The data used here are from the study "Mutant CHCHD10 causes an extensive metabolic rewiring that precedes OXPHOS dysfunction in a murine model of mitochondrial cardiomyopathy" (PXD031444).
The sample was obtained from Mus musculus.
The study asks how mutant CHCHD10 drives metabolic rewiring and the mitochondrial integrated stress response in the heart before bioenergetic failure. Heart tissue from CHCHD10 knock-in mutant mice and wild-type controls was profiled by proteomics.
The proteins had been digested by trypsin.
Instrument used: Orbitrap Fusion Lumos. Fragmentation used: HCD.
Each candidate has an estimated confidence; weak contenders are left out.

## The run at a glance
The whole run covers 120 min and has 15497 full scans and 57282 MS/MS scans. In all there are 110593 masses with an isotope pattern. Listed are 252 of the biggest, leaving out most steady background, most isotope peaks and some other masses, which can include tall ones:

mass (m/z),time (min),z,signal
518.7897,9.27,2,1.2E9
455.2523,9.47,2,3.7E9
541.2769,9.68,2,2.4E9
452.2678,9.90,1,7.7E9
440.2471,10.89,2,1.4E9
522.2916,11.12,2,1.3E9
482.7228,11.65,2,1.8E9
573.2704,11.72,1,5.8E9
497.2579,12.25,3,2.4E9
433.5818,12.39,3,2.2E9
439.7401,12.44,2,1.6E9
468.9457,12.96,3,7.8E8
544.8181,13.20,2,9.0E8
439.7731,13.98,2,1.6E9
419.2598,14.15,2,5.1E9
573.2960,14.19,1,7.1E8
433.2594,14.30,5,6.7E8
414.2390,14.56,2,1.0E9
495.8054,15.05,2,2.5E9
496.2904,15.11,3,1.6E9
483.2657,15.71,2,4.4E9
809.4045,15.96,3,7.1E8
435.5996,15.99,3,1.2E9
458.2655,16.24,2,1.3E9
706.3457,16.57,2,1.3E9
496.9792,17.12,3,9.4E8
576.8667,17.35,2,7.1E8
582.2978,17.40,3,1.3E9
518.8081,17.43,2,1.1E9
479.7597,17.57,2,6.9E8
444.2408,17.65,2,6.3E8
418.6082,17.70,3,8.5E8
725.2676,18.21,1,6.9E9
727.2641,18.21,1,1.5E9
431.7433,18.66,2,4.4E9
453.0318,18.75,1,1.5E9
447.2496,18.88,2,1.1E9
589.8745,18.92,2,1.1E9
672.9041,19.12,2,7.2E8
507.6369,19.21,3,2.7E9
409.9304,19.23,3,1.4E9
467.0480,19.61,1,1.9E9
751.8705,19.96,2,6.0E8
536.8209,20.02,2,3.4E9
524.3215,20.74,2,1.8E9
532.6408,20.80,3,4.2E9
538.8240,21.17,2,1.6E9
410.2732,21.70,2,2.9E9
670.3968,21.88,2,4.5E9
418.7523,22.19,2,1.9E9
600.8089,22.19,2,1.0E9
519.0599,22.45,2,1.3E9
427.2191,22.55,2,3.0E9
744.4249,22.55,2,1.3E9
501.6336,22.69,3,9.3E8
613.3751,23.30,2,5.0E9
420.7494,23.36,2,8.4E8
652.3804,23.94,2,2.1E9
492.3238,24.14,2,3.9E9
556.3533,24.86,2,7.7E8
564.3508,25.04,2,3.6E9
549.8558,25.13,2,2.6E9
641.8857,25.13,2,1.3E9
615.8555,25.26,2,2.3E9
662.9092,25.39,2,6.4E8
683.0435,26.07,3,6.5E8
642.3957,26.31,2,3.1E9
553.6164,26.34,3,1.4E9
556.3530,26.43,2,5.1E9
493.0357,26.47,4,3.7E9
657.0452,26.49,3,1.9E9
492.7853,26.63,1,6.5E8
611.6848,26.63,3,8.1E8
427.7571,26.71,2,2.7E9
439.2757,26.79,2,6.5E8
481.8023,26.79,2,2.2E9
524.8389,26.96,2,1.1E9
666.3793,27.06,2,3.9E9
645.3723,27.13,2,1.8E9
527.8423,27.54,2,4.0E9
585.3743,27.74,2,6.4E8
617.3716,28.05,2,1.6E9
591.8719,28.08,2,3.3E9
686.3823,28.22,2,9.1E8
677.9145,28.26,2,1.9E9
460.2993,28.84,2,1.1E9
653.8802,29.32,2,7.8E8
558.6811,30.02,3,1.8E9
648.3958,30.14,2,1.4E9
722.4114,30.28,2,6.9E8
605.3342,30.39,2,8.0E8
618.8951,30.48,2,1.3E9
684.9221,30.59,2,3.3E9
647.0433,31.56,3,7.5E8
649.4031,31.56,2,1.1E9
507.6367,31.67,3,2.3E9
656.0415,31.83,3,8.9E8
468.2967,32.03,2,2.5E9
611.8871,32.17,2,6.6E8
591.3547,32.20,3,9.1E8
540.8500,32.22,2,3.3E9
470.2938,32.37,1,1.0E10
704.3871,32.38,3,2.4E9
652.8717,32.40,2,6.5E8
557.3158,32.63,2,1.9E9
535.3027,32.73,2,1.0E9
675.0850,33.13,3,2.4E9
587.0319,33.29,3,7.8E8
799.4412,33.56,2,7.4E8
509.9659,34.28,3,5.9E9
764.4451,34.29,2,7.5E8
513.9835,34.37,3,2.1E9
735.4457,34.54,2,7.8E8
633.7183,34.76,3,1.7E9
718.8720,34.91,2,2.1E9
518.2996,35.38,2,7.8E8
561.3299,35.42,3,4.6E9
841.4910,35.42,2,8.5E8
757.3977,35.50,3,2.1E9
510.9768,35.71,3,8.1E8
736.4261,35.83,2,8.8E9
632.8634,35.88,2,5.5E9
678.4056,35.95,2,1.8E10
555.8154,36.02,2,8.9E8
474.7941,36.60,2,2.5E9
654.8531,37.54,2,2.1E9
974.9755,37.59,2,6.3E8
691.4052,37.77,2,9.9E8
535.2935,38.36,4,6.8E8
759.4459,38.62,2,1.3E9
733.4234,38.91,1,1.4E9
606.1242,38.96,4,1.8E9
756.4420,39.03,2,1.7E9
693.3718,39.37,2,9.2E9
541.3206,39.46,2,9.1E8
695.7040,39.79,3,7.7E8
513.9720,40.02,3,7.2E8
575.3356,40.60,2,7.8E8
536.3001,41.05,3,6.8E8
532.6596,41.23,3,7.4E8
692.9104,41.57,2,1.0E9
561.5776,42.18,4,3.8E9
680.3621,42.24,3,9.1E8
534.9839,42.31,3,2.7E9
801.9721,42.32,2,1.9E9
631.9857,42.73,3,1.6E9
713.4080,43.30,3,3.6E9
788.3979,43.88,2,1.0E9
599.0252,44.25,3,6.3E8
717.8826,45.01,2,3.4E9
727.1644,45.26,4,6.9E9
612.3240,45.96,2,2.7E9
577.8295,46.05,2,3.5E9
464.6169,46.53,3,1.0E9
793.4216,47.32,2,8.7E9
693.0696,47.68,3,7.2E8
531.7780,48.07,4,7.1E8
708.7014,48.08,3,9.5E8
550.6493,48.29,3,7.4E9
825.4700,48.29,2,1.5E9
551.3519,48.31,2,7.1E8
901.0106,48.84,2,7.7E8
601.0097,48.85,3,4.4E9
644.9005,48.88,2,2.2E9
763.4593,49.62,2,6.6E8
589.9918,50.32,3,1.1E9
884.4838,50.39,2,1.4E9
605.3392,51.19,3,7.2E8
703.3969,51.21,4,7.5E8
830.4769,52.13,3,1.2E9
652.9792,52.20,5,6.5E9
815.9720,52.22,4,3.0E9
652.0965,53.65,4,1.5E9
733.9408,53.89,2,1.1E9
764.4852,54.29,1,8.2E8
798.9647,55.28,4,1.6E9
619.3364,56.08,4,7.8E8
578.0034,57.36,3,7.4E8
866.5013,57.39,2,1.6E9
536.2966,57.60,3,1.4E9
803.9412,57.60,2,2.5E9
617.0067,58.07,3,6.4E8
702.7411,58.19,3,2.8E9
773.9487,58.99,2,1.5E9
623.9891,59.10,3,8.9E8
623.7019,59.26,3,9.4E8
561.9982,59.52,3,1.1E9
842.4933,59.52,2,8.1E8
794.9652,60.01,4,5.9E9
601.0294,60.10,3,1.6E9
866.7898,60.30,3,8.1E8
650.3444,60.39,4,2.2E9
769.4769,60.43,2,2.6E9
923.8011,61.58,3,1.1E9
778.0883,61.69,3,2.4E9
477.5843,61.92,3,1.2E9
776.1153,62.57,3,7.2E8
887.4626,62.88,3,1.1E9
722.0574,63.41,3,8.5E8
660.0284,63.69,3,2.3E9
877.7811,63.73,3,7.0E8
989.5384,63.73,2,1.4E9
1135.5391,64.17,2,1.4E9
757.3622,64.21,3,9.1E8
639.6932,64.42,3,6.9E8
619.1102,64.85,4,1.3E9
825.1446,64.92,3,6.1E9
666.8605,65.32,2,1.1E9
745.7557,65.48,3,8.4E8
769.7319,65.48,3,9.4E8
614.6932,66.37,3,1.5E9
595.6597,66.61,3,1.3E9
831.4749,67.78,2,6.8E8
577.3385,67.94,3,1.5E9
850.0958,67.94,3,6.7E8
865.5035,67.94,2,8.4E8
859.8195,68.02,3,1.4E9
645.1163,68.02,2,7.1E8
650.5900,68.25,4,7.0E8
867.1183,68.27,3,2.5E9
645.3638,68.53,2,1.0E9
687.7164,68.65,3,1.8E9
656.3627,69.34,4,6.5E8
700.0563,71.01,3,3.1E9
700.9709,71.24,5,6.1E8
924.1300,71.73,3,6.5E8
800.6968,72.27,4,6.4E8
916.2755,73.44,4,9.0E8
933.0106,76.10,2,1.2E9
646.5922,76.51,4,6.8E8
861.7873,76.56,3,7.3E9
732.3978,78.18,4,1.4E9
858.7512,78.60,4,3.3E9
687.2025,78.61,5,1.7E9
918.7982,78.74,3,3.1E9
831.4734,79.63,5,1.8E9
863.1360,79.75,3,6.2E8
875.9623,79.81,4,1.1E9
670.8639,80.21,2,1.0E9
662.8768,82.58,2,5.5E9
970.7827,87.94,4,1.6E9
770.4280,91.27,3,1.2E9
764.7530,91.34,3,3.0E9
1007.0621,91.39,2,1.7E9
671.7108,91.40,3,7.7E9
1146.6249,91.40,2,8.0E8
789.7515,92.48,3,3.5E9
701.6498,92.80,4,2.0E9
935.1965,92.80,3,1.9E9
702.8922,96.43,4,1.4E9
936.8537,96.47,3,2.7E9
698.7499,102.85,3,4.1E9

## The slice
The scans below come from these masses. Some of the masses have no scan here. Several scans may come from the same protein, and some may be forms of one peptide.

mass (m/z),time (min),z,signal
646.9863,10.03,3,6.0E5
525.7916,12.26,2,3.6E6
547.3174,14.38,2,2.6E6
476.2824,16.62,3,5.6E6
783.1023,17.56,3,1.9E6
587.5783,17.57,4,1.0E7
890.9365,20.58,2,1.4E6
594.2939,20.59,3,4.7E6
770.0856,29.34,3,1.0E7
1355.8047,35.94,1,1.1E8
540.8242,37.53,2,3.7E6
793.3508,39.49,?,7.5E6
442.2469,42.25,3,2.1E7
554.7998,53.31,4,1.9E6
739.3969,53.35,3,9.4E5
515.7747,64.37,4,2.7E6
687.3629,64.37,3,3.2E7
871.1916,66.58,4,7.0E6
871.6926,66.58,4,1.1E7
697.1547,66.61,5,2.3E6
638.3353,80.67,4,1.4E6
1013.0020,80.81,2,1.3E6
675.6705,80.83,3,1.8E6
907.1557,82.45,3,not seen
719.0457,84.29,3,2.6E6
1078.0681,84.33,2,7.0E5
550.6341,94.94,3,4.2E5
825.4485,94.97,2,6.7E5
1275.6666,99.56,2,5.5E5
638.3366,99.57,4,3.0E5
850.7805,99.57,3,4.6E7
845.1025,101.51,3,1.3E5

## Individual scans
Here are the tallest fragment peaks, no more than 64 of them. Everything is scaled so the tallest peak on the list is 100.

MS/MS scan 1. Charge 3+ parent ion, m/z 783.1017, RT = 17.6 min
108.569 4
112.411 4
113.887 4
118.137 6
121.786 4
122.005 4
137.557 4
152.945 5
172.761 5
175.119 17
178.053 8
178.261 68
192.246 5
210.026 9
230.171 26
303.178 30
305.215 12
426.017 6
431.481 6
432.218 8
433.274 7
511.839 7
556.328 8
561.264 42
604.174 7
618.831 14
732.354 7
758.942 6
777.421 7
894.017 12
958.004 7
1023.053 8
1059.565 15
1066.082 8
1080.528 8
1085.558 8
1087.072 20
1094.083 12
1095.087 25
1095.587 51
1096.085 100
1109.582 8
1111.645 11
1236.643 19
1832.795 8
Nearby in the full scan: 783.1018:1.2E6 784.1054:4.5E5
Ion assignments:
y1	175.119
y2	303.178
y3	432.218
y4	561.264
y7	1236.643
y7^2+	618.831
y10^2+	958.004
b1	433.274
b4	1111.645
b4^2+	556.328
b7^2+	894.017
b9^2+	1023.053
b10^2+	1087.072
prec-17^3+	777.421
tag ion	305.215
Best match: (tmtpro)-QMK(tmtpro)DK(tmtpro)QDEEQR
Assignment confidence: confident
Not ruled out: none found

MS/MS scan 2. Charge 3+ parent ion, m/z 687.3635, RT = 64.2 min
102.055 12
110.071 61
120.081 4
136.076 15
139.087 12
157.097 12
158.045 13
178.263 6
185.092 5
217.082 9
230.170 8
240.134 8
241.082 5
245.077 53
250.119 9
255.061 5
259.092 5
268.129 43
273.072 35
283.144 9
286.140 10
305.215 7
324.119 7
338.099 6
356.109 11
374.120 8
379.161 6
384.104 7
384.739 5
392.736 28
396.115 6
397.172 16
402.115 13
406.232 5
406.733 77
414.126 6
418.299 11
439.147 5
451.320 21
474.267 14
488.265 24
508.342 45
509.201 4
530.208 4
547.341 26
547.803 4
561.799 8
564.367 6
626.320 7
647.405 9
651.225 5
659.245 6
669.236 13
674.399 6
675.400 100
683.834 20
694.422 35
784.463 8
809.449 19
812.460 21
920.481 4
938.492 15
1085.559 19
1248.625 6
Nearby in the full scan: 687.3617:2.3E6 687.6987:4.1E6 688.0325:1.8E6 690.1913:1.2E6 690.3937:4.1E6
Ion assignments:
y1	451.320
y2	508.342
y3	694.422
y4	809.449
y5	938.492
y6	1085.559
y7	1248.625
b1	418.299
b2	547.341
b3	675.400
b4	812.460
b4^2+	406.733
b5^2+	488.265
b6^2+	561.799
b7^2+	626.320
b8^2+	683.834
y5-18	920.481
a3	647.405
a4	784.463
int. ED-28	217.082
int. ED	245.077
imm(E)	102.055
imm(H)	110.071
imm(F)	120.081
imm(Y)	136.076
tag ion	305.215
Best match: (tmtpro)-IEQHYFEDWGK(tmtpro)
Assignment confidence: confident
Not ruled out: none found

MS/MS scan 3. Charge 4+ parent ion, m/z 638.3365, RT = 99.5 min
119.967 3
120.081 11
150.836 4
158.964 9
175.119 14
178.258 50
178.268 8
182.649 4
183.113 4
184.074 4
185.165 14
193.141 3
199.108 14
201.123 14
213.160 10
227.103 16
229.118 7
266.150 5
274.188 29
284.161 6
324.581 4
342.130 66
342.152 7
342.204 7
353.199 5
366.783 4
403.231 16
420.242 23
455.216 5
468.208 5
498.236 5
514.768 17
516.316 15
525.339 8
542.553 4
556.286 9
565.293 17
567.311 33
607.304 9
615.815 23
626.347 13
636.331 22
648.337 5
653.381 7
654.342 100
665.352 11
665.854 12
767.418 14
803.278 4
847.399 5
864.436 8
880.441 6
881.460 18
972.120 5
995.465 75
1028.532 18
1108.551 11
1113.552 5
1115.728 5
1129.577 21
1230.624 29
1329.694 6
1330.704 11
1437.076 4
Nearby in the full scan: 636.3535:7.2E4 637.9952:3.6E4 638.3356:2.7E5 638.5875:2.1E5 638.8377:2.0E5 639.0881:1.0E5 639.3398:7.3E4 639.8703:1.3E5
Ion assignments:
y1	175.119
y2	274.188
y3	403.231
y4	516.316
y6	767.418
y7	881.460
y8	1028.532
y8^2+	514.768
y9	1129.577
y9^2+	565.293
y10	1230.624
y10^2+	615.815
y11	1329.694
y11^2+	665.352
b1	420.242
b2	567.311
b3	654.342
b5	880.441
b6	995.465
b7	1108.551
y7-17	864.436
y9-18^2+	556.286
y10-17^2+	607.304
b3-18	636.331
a3	626.347
int. VT-18	183.113
int. IV-28	185.165
int. PE-28	199.108
int. VT	201.123
int. IV	213.160
int. PE	227.103
int. DI	229.118
int. PED	342.130
int. DII	342.204
int. PEDI	455.216
imm(F)	120.081
y11^2+ isotope	665.854
Best match: (tmtpro)-DFSPEDIIVTTFNNHIEVR
Assignment confidence: confident
Not ruled out: none found

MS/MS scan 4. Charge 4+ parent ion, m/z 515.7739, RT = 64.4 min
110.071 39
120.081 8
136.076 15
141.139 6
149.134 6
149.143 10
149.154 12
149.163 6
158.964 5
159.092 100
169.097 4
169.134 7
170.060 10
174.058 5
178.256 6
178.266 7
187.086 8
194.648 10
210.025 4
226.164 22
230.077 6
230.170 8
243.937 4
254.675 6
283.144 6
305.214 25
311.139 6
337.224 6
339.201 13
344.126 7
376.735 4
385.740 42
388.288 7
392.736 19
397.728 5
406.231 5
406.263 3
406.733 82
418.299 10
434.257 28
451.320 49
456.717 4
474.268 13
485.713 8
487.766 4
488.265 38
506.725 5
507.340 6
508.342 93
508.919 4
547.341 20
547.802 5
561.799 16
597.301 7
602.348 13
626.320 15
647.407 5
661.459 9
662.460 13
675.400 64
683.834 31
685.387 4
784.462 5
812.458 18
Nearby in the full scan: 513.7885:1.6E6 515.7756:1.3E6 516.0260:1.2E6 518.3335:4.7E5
The same neutral mass as scan 2, in a different charge state and at about the same time. The peaks in common include that scan's b4, b4^2+, b5^2+, b6^2+, b7^2+, b8^2+, y1 and y2.
Ion assignments:
y1	451.320
y1^2+	226.164
y2	508.342
y2^2+	254.675
b1	418.299
b2	547.341
b3	675.400
b4	812.458
b4^2+	406.733
b5^2+	488.265
b6^2+	561.799
b7^2+	626.320
b8^2+	683.834
y3-17^2+	339.201
b4-18^2+	397.728
a3	647.407
a4	784.462
int. YF-28	283.144
int. YF	311.139
imm(H)	110.071
imm(F)	120.081
imm(Y)	136.076
imm(W)	159.092
tag ion	305.214
Best match: (tmtpro)-IEQHYFEDWGK(tmtpro)
Assignment confidence: confident
Not ruled out: none found

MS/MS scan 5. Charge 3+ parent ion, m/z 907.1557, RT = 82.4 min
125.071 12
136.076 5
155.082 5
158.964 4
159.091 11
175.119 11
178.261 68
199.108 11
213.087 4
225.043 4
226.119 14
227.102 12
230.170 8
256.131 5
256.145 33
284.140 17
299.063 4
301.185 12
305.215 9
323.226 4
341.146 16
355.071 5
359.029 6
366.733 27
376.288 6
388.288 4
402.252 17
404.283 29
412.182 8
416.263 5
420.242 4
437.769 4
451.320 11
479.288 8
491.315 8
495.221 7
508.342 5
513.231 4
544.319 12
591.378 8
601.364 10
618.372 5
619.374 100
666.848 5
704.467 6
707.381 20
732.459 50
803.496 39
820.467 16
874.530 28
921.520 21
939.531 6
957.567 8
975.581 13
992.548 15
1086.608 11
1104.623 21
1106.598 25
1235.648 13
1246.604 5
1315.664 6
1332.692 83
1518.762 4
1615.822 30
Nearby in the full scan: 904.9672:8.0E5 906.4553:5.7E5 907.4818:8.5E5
Ion assignments:
y1	175.119
y3	416.263
y4	544.319
y5	707.381
y6	820.467
y7	921.520
y8	992.548
y9	1106.598
y10	1235.648
y11	1332.692
y11^2+	666.848
y12	1518.762
y13	1615.822
b1	404.283
b2	491.315
b3	619.374
b4	732.459
b5	803.496
b6	874.530
b7	975.581
b8	1104.623
y11-17	1315.664
b3-18	601.364
b7-18	957.567
b8-18	1086.608
a1	376.288
a3	591.378
a4	704.467
int. EP-28	199.108
int. EP	227.102
int. PW-28	256.145
int. PW	284.140
int. PEN	341.146
int. PENA	412.182
int. PENAT	513.231
imm(Y)	136.076
imm(W)	159.091
tag ion	305.215
Best match: (tmtpro)-VSQIAATEPWPENATLYQQLR
Assignment confidence: confident
Not ruled out: none found

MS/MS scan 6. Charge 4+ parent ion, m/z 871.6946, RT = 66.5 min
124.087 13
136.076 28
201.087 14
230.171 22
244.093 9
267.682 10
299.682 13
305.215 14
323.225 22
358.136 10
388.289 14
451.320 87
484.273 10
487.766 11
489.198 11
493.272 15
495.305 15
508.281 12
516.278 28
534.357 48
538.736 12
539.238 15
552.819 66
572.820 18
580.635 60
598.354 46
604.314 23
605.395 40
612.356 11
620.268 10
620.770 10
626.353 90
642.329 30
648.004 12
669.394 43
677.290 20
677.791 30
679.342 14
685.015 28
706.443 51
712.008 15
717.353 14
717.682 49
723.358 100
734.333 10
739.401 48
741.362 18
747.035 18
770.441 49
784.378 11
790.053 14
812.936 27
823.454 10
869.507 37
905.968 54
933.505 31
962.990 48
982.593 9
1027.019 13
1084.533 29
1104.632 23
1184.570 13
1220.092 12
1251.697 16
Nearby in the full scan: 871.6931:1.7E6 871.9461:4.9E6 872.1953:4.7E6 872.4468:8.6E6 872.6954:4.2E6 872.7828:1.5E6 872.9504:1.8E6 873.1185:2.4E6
Ion assignments:
y1	451.320
b7^2+	538.736
b8^2+	620.268
b9^2+	677.290
y7-18^2+	669.394
imm(Y)	136.076
tag ion	305.215
b7^2+ isotope	539.238
b8^2+ isotope	620.770
b9^2+ isotope	677.791
Best match: (tmtpro)-DMHGDSEYNIMFGPDIC(cam)GPGTK(tmtpro)K(tmtpro) via the M+2 peak
Assignment confidence: possible
Not ruled out: none found

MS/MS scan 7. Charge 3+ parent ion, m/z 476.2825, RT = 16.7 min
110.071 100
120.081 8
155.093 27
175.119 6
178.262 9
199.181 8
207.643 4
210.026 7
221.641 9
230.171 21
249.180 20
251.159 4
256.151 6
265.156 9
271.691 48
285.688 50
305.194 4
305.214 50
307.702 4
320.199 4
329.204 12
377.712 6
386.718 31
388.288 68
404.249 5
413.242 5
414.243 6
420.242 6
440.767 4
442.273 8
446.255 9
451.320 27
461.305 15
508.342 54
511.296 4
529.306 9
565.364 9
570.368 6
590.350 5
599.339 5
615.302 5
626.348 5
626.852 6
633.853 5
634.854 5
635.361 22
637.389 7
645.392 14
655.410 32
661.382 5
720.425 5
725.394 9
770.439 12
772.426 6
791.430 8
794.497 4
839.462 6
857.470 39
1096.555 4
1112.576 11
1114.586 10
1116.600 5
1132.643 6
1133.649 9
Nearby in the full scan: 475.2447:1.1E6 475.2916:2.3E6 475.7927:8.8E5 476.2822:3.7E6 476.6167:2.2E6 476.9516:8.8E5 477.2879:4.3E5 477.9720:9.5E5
Ion assignments:
y1	451.320
y2	508.342
y3	655.410
y4	770.439
y5	857.470
y6^2+	645.392
b2	570.368
b2^2+	285.688
b3^2+	329.204
b4	772.426
b4^2+	386.718
y5-18	839.462
b3-18^2+	320.199
b4-18^2+	377.712
imm(H)	110.071
imm(F)	120.081
tag ion	305.214
Best match: HK(tmtpro)SDFGK(tmtpro)
Assignment confidence: confident
Not ruled out: none found

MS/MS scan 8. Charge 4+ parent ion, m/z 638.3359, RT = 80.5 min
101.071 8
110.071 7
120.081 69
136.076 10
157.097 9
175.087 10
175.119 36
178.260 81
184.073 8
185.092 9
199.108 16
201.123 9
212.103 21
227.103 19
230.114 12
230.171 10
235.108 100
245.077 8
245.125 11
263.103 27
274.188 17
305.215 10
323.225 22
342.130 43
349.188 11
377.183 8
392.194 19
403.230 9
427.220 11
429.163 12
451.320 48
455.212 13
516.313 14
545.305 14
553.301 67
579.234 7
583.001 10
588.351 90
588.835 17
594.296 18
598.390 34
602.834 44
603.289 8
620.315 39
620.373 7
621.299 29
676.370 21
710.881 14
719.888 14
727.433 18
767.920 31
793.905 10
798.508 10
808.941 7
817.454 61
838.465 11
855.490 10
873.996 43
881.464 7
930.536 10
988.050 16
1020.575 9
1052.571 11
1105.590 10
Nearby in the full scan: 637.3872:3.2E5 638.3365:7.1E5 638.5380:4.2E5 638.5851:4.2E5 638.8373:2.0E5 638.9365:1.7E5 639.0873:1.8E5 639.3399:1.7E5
Ion assignments:
y1	175.119
y2	274.188
y3	403.230
y4	516.313
imm(Q)	101.071
imm(F)	120.081
imm(Y)	136.076
tag ion	305.215
Best match: (tmtpro)-ITFDRFQTEVNYDTLEVR
Assignment confidence: possible
Not ruled out: (tmtpro)-DFSPEDIIVTTFNNHIEVR [unlikely]
Different peptides fit this precursor.

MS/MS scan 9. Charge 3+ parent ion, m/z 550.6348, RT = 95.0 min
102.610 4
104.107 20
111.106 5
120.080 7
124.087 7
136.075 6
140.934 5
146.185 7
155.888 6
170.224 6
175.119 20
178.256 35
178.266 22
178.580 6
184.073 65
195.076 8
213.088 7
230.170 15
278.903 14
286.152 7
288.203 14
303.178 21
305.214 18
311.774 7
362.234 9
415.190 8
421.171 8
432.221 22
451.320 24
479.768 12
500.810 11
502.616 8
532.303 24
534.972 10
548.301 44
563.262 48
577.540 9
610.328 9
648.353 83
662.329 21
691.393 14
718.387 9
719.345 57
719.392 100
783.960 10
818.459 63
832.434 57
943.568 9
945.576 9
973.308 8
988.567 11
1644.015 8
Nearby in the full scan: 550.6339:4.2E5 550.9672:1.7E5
Ion assignments:
y1	175.119
y3	303.178
y4	432.221
y5	563.262
y6	662.329
y7	719.345
y8	832.434
b3	648.353
b4	719.392
b5	818.459
b7	988.567
y3-17	286.152
y4-17	415.190
a4	691.393
tag ion	305.214
Best match: (tmtpro)-DLDAVLGVMEGAR
Assignment confidence: confident
Not ruled out: none found

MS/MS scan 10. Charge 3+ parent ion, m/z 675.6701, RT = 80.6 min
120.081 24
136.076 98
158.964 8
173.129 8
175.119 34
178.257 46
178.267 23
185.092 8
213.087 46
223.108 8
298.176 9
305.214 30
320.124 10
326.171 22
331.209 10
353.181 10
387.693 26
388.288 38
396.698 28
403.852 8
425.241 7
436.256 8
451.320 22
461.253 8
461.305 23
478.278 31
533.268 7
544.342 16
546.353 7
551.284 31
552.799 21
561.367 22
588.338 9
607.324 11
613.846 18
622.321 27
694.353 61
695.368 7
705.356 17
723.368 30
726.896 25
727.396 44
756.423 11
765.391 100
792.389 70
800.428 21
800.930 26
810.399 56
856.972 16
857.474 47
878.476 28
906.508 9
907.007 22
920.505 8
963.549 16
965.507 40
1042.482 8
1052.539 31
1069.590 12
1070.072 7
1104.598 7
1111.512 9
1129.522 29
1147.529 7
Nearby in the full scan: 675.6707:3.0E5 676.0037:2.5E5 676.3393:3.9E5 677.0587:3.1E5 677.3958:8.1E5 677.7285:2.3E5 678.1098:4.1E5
Ion assignments:
y1	175.119
y3	331.209
y4	478.278
y5	607.324
y6	694.353
y7	765.391
y8	878.476
y9	965.507
y10	1052.539
b1	436.256
b2	551.284
b3	622.321
b4	723.368
b5	810.399
b8	1147.529
y4-17	461.253
b2-18	533.268
b4-18	705.356
b5-18	792.389
b7-18	1042.482
b8-18	1129.522
a4	695.368
imm(F)	120.081
imm(Y)	136.076
tag ion	305.214
Best match: (tmtpro)-MDATSYSSIASEFGVR
Assignment confidence: confident
Not ruled out: none found

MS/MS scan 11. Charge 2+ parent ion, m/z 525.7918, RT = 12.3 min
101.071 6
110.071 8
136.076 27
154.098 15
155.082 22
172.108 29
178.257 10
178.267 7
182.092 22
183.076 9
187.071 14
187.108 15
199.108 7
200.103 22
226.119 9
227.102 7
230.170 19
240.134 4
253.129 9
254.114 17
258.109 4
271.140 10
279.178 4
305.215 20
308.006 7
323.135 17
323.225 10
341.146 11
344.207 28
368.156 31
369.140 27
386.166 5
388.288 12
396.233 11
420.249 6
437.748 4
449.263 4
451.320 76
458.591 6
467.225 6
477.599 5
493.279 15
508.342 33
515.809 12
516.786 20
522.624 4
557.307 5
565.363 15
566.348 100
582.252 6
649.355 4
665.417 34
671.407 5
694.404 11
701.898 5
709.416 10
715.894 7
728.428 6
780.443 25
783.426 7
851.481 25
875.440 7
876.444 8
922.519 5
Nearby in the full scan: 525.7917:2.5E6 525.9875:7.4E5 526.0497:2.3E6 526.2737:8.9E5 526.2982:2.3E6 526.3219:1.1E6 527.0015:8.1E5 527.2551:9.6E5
Ion assignments:
y1	451.320
y2	566.348
y3	665.417
y4	780.443
y5	851.481
y6	922.519
b2	200.103
b3	271.140
b4	386.166
b2-18	182.092
b2-17	183.076
b3-18	253.129
b3-17	254.114
b4-18	368.156
b4-17	369.140
b5-18	467.225
b6-18	582.252
a1	101.071
a2	172.108
prec-18^2+	516.786
int. AD	187.071
int. AAD	258.109
tag ion	305.215
Best match: QAADVDK(tmtpro)
Assignment confidence: confident
Not ruled out: none found

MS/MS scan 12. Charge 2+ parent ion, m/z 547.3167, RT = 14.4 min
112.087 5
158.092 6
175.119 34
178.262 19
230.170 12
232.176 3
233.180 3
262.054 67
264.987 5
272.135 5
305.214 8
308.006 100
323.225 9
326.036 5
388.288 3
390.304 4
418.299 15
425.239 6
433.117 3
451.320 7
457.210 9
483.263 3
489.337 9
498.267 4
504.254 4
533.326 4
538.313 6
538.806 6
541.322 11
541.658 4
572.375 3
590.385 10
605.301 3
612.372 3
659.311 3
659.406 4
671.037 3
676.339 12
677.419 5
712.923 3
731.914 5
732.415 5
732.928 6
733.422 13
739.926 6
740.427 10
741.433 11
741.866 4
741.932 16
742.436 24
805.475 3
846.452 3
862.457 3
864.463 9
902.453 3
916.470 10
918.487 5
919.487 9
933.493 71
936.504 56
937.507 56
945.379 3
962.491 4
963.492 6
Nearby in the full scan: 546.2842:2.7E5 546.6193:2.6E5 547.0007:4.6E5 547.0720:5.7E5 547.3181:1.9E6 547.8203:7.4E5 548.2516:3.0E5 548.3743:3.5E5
Ion assignments:
y1	175.119
y4	504.254
y5	605.301
y6	676.339
b1	418.299
b2	489.337
b3	590.385
b5	805.475
y1-17	158.092
y2-17	272.135
y6-17	659.311
b3-18	572.375
a1	390.304
prec-18^2+	538.313
prec-17^2+	538.806
imm(R-17)	112.087
tag ion	305.214
Best match: (tmtpro)-LATQSNR
Assignment confidence: probable
Not ruled out: none found

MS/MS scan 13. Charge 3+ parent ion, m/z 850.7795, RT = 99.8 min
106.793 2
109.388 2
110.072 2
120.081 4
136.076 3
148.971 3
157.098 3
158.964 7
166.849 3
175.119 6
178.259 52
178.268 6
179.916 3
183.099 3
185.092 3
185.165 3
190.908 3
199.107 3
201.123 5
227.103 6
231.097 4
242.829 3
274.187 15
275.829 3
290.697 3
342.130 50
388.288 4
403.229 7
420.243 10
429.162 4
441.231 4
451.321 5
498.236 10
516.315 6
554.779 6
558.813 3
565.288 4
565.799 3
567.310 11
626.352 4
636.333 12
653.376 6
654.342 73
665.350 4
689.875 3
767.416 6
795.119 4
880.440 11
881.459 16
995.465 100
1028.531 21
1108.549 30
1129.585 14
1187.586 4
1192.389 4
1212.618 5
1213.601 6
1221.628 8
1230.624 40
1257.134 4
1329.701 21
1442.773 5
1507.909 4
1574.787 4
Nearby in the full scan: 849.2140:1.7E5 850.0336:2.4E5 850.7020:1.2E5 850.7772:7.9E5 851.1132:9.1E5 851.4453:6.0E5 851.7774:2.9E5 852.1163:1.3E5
The same neutral mass as scan 3, at another charge and at about the same time. Recurring here: that scan's y6, y7, y8, y9, y9^2+, y10, y11 and y11^2+.
Ion assignments:
y1	175.119
y2	274.187
y3	403.229
y4	516.315
y5	653.376
y6	767.416
y7	881.459
y7^2+	441.231
y8	1028.531
y9	1129.585
y9^2+	565.288
y10	1230.624
y11	1329.701
y11^2+	665.350
y12	1442.773
b1	420.243
b2	567.310
b3	654.342
b5	880.440
b6	995.465
b7	1108.549
b8	1221.628
y10-18	1212.618
y10-17	1213.601
b3-18	636.333
a3	626.352
int. SP-28	157.098
int. SP	185.092
int. PE-28	199.107
int. VT	201.123
int. PE	227.103
int. PED	342.130
int. SPED	429.162
imm(H)	110.072
imm(F)	120.081
Best match: (tmtpro)-DFSPEDIIVTTFNNHIEVR
Assignment confidence: confident
Not ruled out: none found

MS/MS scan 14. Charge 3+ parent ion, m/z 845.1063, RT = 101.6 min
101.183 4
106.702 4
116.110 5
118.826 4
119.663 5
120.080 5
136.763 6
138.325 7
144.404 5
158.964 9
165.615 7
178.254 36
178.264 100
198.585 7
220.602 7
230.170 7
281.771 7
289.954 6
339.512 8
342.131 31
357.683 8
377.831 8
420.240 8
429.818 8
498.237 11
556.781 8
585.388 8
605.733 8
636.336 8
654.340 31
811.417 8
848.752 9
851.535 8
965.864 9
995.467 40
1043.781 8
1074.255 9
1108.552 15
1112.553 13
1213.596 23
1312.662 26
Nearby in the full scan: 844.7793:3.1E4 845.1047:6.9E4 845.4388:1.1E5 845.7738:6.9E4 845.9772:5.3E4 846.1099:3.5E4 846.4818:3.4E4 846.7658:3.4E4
Ion assignments:
y9	1112.553
y9^2+	556.781
y10	1213.596
y11	1312.662
b1	420.240
b3	654.340
b6	995.467
b7	1108.552
b3-18	636.336
int. PED	342.131
imm(F)	120.080
Best match: (tmtpro)-DFSPEDIIVTTFN(-nh3)NHIEVR
Assignment confidence: unlikely
Not ruled out: (tmtpro)-DFSPEDIIVTTFNN(-nh3)HIEVR [unlikely]
The doubt is over which residue is modified.

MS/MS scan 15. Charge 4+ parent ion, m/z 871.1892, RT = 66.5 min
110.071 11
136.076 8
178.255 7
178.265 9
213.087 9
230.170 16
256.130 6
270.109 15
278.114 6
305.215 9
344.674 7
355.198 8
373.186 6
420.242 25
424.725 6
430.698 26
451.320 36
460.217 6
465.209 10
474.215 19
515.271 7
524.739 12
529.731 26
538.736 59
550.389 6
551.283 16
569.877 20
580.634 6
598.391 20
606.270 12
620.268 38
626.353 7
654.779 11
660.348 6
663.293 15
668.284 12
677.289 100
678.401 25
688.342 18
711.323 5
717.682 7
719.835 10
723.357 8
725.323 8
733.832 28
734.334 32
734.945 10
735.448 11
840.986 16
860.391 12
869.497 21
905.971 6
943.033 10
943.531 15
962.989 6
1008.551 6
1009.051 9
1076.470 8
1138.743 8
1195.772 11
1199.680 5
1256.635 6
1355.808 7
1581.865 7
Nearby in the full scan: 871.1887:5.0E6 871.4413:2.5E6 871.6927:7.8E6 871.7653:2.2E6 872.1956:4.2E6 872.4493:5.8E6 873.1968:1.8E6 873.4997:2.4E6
Ion assignments:
y1	451.320
y5	1138.743
y5^2+	569.877
y6	1195.772
y6^2+	598.391
y7	1355.808
y7^2+	678.401
y8^2+	734.945
y10^2+	840.986
y11^2+	869.497
y12^2+	943.033
y13^2+	1008.551
b1	420.242
b2	551.283
b3	688.342
b3^2+	344.674
b4^2+	373.186
b5	860.391
b5^2+	430.698
b6^2+	474.215
b7	1076.470
b7^2+	538.736
b8^2+	620.268
b9^2+	677.289
b10^2+	733.832
b6-18^2+	465.209
b7-18^2+	529.731
b9-18^2+	668.284
b10-17^2+	725.323
a3	660.348
int. PD	213.087
int. PGT	256.130
int. GPD	270.109
int. YN	278.114
imm(H)	110.071
imm(Y)	136.076
tag ion	305.215
b10^2+ isotope	734.334
y8^2+ isotope	735.448
y12^2+ isotope	943.531
y13^2+ isotope	1009.051
Best match: (tmtpro)-DMHGDSEYNIMFGPDIC(cam)GPGTK(tmtpro)K(tmtpro)
Assignment confidence: confident
Not ruled out: none found

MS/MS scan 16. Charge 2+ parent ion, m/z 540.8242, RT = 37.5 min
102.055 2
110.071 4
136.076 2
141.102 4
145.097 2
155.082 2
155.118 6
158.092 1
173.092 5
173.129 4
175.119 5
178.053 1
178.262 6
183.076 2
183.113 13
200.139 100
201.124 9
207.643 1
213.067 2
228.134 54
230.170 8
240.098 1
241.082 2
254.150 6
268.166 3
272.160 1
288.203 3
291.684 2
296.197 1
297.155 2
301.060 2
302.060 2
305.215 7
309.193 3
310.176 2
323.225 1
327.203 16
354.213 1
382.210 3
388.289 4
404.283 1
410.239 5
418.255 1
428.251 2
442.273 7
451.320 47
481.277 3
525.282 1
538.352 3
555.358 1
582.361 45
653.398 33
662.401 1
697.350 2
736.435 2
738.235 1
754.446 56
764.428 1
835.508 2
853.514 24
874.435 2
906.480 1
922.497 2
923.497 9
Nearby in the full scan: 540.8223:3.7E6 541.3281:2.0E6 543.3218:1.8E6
Ion assignments:
y1	451.320
y2	582.361
y3	653.398
y4	754.446
y5	853.514
b2	228.134
b3	327.203
b4	428.251
y4-18	736.435
y5-18	835.508
y5-18^2+	418.255
b3-18	309.193
b3-17	310.176
b4-18	410.239
b5-18	481.277
a2	200.139
int. TA-28	145.097
int. TA-18	155.082
int. TA	173.092
int. VT-28	173.129
int. VT-18	183.113
int. VT	201.124
int. VTA-18	254.150
int. VTA	272.160
tag ion	305.215
Best match: NIVTAMK(tmtpro)
Assignment confidence: confident
Not ruled out: none found

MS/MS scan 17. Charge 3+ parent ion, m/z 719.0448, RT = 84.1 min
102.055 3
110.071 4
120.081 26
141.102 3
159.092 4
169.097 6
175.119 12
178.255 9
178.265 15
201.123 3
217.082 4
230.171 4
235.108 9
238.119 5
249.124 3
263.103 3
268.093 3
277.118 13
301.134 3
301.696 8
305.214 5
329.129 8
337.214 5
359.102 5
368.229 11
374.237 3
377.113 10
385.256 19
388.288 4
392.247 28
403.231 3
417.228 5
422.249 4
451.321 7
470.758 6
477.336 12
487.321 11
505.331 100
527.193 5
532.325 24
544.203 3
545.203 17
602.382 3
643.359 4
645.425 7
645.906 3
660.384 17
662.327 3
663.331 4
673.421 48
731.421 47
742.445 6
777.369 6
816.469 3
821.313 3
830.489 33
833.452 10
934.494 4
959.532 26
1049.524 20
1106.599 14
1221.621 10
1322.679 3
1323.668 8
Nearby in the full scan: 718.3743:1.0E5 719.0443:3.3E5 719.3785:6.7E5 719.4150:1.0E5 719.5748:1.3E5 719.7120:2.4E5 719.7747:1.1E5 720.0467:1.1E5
Ion assignments:
y1	175.119
y3	385.256
y4	532.325
y5	660.384
y6	731.421
y7	830.489
y8	959.532
y9	1106.599
y10	1221.621
y11	1322.679
y13^2+	777.369
b1	392.247
b2	505.331
b3	602.382
b4	673.421
b5	833.452
b6	934.494
b7	1049.524
y3-17	368.229
y5-17	643.359
b2-18	487.321
a2	477.336
a4	645.425
int. PA-28	141.102
int. PA	169.097
int. TD	217.082
int. DF-28	235.108
int. FE-28	249.124
int. DF	263.103
int. FE	277.118
int. PAC(cam)	329.129
int. C(cam)TD-18	359.102
int. C(cam)TD	377.113
int. PAC(cam)TD	545.203
imm(E)	102.055
imm(F)	120.081
tag ion	305.214
Best match: (tmtpro)-SIPAC(cam)TDFEVAQFPLR
Assignment confidence: confident
Not ruled out: none found

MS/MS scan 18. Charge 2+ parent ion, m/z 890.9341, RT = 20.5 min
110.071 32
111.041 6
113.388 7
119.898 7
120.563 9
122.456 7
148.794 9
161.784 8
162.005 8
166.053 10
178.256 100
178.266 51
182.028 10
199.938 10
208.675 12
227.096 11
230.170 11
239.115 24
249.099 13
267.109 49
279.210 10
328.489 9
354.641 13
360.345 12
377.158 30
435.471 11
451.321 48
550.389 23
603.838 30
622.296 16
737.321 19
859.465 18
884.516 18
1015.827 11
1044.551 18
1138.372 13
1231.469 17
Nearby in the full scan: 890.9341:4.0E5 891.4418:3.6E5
Ion assignments:
y1	451.321
y2	550.389
y6	884.516
y7	1044.551
b2	267.109
b5	622.296
b6	737.321
b11	1231.469
b2-18	249.099
b3-18	377.158
a2	239.115
imm(H)	110.071
Best match: HEQNIDC(cam)GGGYVK(tmtpro)
Assignment confidence: confident
Not ruled out: none found

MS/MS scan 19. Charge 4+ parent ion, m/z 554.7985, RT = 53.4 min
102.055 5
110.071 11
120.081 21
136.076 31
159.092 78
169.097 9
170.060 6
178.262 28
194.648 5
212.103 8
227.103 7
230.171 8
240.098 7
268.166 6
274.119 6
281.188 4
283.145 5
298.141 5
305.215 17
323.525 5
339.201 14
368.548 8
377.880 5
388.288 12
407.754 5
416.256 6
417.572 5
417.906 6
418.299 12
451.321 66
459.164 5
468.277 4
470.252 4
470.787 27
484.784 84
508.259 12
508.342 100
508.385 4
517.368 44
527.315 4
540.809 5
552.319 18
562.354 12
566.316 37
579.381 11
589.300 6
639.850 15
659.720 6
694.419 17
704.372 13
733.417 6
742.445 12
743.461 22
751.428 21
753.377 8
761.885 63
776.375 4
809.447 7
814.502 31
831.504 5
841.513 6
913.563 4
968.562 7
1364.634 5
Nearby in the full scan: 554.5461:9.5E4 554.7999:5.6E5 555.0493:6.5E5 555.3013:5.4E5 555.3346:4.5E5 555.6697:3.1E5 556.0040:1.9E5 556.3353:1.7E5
Against scan 2, this peptide measures about 156.10 Da heavier. The peaks in common include that scan's y1, y2, y3 and y4. Shifted by that mass, divided by the ion's charge: that scan's b3 to 831.504 (b4 here), b4 to 968.562 (b5 here), b4^2+ to 484.784 (b5^2+ here), b5^2+ to 566.316 (b6^2+ here), b6^2+ to 639.850 (b7^2+ here).
Ion assignments:
y1	451.321
y2	508.342
y3	694.419
y4	809.447
b4	831.504
b4^2+	416.256
b5	968.562
b5^2+	484.784
b5^3+	323.525
b6^2+	566.316
b6^3+	377.880
b7^2+	639.850
b8^2+	704.372
b9^2+	761.885
b9^3+	508.259
y3-17^2+	339.201
b9-17^2+	753.377
imm(E)	102.055
imm(H)	110.071
imm(F)	120.081
imm(Y)	136.076
imm(W)	159.092
tag ion	305.215
Best match: (tmtpro)-RIEQHYFEDWGK(tmtpro)
Assignment confidence: confident
Not ruled out: none found
Probably co-isolated: (tmtpro)-LVPEAVGDQK(tmtpro), charge 3, m/z 555.33; its peaks: b2 517.368, y2 579.381, b4 743.461, y4 751.428, b5 814.502, b6 913.563

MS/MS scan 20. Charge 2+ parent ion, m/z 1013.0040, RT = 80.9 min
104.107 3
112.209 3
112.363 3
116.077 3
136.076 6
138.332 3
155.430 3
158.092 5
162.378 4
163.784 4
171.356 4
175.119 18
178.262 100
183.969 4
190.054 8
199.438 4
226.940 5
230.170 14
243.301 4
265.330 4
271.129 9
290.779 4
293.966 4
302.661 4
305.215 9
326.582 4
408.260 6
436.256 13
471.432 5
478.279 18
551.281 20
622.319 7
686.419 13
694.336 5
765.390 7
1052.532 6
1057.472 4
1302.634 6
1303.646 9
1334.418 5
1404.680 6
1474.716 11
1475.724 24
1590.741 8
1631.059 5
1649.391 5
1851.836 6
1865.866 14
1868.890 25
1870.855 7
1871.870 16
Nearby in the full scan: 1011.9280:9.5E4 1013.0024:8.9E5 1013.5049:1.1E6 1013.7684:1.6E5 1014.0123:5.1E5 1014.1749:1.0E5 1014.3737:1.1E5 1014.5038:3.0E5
Same neutral mass as scan 10, at another charge and at about the same time. Recurring here: scan 10's b1, b2, b3, y1, y4, y7 and y10.
Ion assignments:
y1	175.119
y4	478.279
y7	765.390
y10	1052.532
y12	1302.634
y14	1474.716
b1	436.256
b2	551.281
b3	622.319
y1-17	158.092
a1	408.260
imm(Y)	136.076
tag ion	305.215
y12 isotope	1303.646
Best match: (tmtpro)-MDATSYSSIASEFGVR
Assignment confidence: confident
Not ruled out: none found

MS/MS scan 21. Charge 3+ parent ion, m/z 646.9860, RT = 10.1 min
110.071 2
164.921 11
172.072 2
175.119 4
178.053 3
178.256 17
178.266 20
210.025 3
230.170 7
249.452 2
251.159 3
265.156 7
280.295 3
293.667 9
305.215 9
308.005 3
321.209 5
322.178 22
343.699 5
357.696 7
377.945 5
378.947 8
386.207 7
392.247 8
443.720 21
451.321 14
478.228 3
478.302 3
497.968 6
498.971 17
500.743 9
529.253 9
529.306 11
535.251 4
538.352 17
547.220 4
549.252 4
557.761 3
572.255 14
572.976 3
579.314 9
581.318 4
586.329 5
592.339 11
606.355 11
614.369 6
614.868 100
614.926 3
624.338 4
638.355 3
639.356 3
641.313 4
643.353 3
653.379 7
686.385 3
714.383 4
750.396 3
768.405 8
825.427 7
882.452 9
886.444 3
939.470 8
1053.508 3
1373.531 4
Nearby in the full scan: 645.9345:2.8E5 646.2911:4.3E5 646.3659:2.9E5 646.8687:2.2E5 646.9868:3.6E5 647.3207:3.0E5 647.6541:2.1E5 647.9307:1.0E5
Ion assignments:
y1	451.321
y2	538.352
y3	653.379
y4	768.405
y5	825.427
y6	882.452
y7	939.470
y8	1053.508
b1	392.247
b2	529.306
b2^2+	265.156
b3	586.329
b3^2+	293.667
b4	643.353
b4^2+	322.178
b5	714.383
b5^2+	357.696
b6^2+	386.207
b7^2+	443.720
b8^2+	500.743
b9^2+	529.253
b10^2+	557.761
y4-18	750.396
b10-17^2+	549.252
prec-17^3+	641.313
int. GGG	172.072
imm(H)	110.071
tag ion	305.215
Best match: (tmtpro)-SHGGAGDNGGGDDSK(tmtpro)
Assignment confidence: confident
Not ruled out: none found

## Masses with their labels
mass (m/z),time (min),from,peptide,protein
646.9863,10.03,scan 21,(tmtpro)-SHGGAGDNGGGDDSK(tmtpro),Sparcl1
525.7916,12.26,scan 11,QAADVDK(tmtpro),Blvrb
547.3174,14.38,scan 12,(tmtpro)-LATQSNR,Tbcd
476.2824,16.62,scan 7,HK(tmtpro)SDFGK(tmtpro),Calr
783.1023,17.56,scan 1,(tmtpro)-QMK(tmtpro)DK(tmtpro)QDEEQR,Calr
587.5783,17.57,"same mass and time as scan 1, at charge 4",(tmtpro)-QMK(tmtpro)DK(tmtpro)QDEEQR,Calr
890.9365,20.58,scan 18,HEQNIDC(cam)GGGYVK(tmtpro),Calr
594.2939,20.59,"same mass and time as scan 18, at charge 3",HEQNIDC(cam)GGGYVK(tmtpro),Calr
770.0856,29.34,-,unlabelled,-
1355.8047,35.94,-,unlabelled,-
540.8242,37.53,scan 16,NIVTAMK(tmtpro),Blvrb
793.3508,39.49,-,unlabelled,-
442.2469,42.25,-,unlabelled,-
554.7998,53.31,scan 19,(tmtpro)-RIEQHYFEDWGK(tmtpro),Mtx2
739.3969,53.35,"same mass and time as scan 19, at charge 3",(tmtpro)-RIEQHYFEDWGK(tmtpro),Mtx2
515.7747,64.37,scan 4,(tmtpro)-IEQHYFEDWGK(tmtpro),Mtx2
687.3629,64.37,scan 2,(tmtpro)-IEQHYFEDWGK(tmtpro),Mtx2
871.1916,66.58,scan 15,(tmtpro)-DMHGDSEYNIMFGPDIC(cam)GPGTK(tmtpro)K(tmtpro),Calr
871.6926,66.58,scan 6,(tmtpro)-DMHGDSEYNIMFGPDIC(cam)GPGTK(tmtpro)K(tmtpro) via the M+2 peak (uncertain),"Calr, if the peptide is right"
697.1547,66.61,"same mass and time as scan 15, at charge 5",(tmtpro)-DMHGDSEYNIMFGPDIC(cam)GPGTK(tmtpro)K(tmtpro),Calr
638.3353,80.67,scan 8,(tmtpro)-ITFDRFQTEVNYDTLEVR (only a guess),-
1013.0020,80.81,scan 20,(tmtpro)-MDATSYSSIASEFGVR,Tmx3
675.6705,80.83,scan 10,(tmtpro)-MDATSYSSIASEFGVR,Tmx3
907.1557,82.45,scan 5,(tmtpro)-VSQIAATEPWPENATLYQQLR,Mtx2
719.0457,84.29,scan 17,(tmtpro)-SIPAC(cam)TDFEVAQFPLR,Sparcl1
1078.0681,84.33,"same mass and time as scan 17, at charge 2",(tmtpro)-SIPAC(cam)TDFEVAQFPLR,Sparcl1
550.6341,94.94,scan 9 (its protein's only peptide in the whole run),(tmtpro)-DLDAVLGVMEGAR,Pld4 (rests on one peptide)
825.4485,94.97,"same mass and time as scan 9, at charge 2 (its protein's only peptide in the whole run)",(tmtpro)-DLDAVLGVMEGAR,Pld4 (rests on one peptide)
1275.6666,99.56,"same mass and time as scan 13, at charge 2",(tmtpro)-DFSPEDIIVTTFNNHIEVR,Hspb7
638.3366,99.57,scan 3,(tmtpro)-DFSPEDIIVTTFNNHIEVR,Hspb7
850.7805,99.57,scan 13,(tmtpro)-DFSPEDIIVTTFNNHIEVR,Hspb7
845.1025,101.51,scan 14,(tmtpro)-DFSPEDIIVTTFN(-nh3)NHIEVR (only a guess),"Hspb7, if the peptide is right"

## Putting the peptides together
- Scans 1, 7, 15 and 18: 4 peptides of Calreticulin (Calr, P14211). These scans cover residues 42-48, 99-111, 121-143 and 356-366 of its 416 residues. Scan 6 may belong here too.
- Scans 2, 4, 5 and 19: 3 peptides of Metaxin-2 (Mtx2, O88441). These scans cover residues 9-29 and 248-259 of its 263 residues.
- Scans 11 and 16: 2 peptides of Flavin reductase (NADPH) (Blvrb, Q923D2). These scans cover residues 57-63 and 93-99 of its 206 residues.
- Scans 17 and 21: 2 peptides of SPARC-like protein 1 (Sparcl1, P70663). These scans cover residues 328-342 and 497-512 of its 650 residues.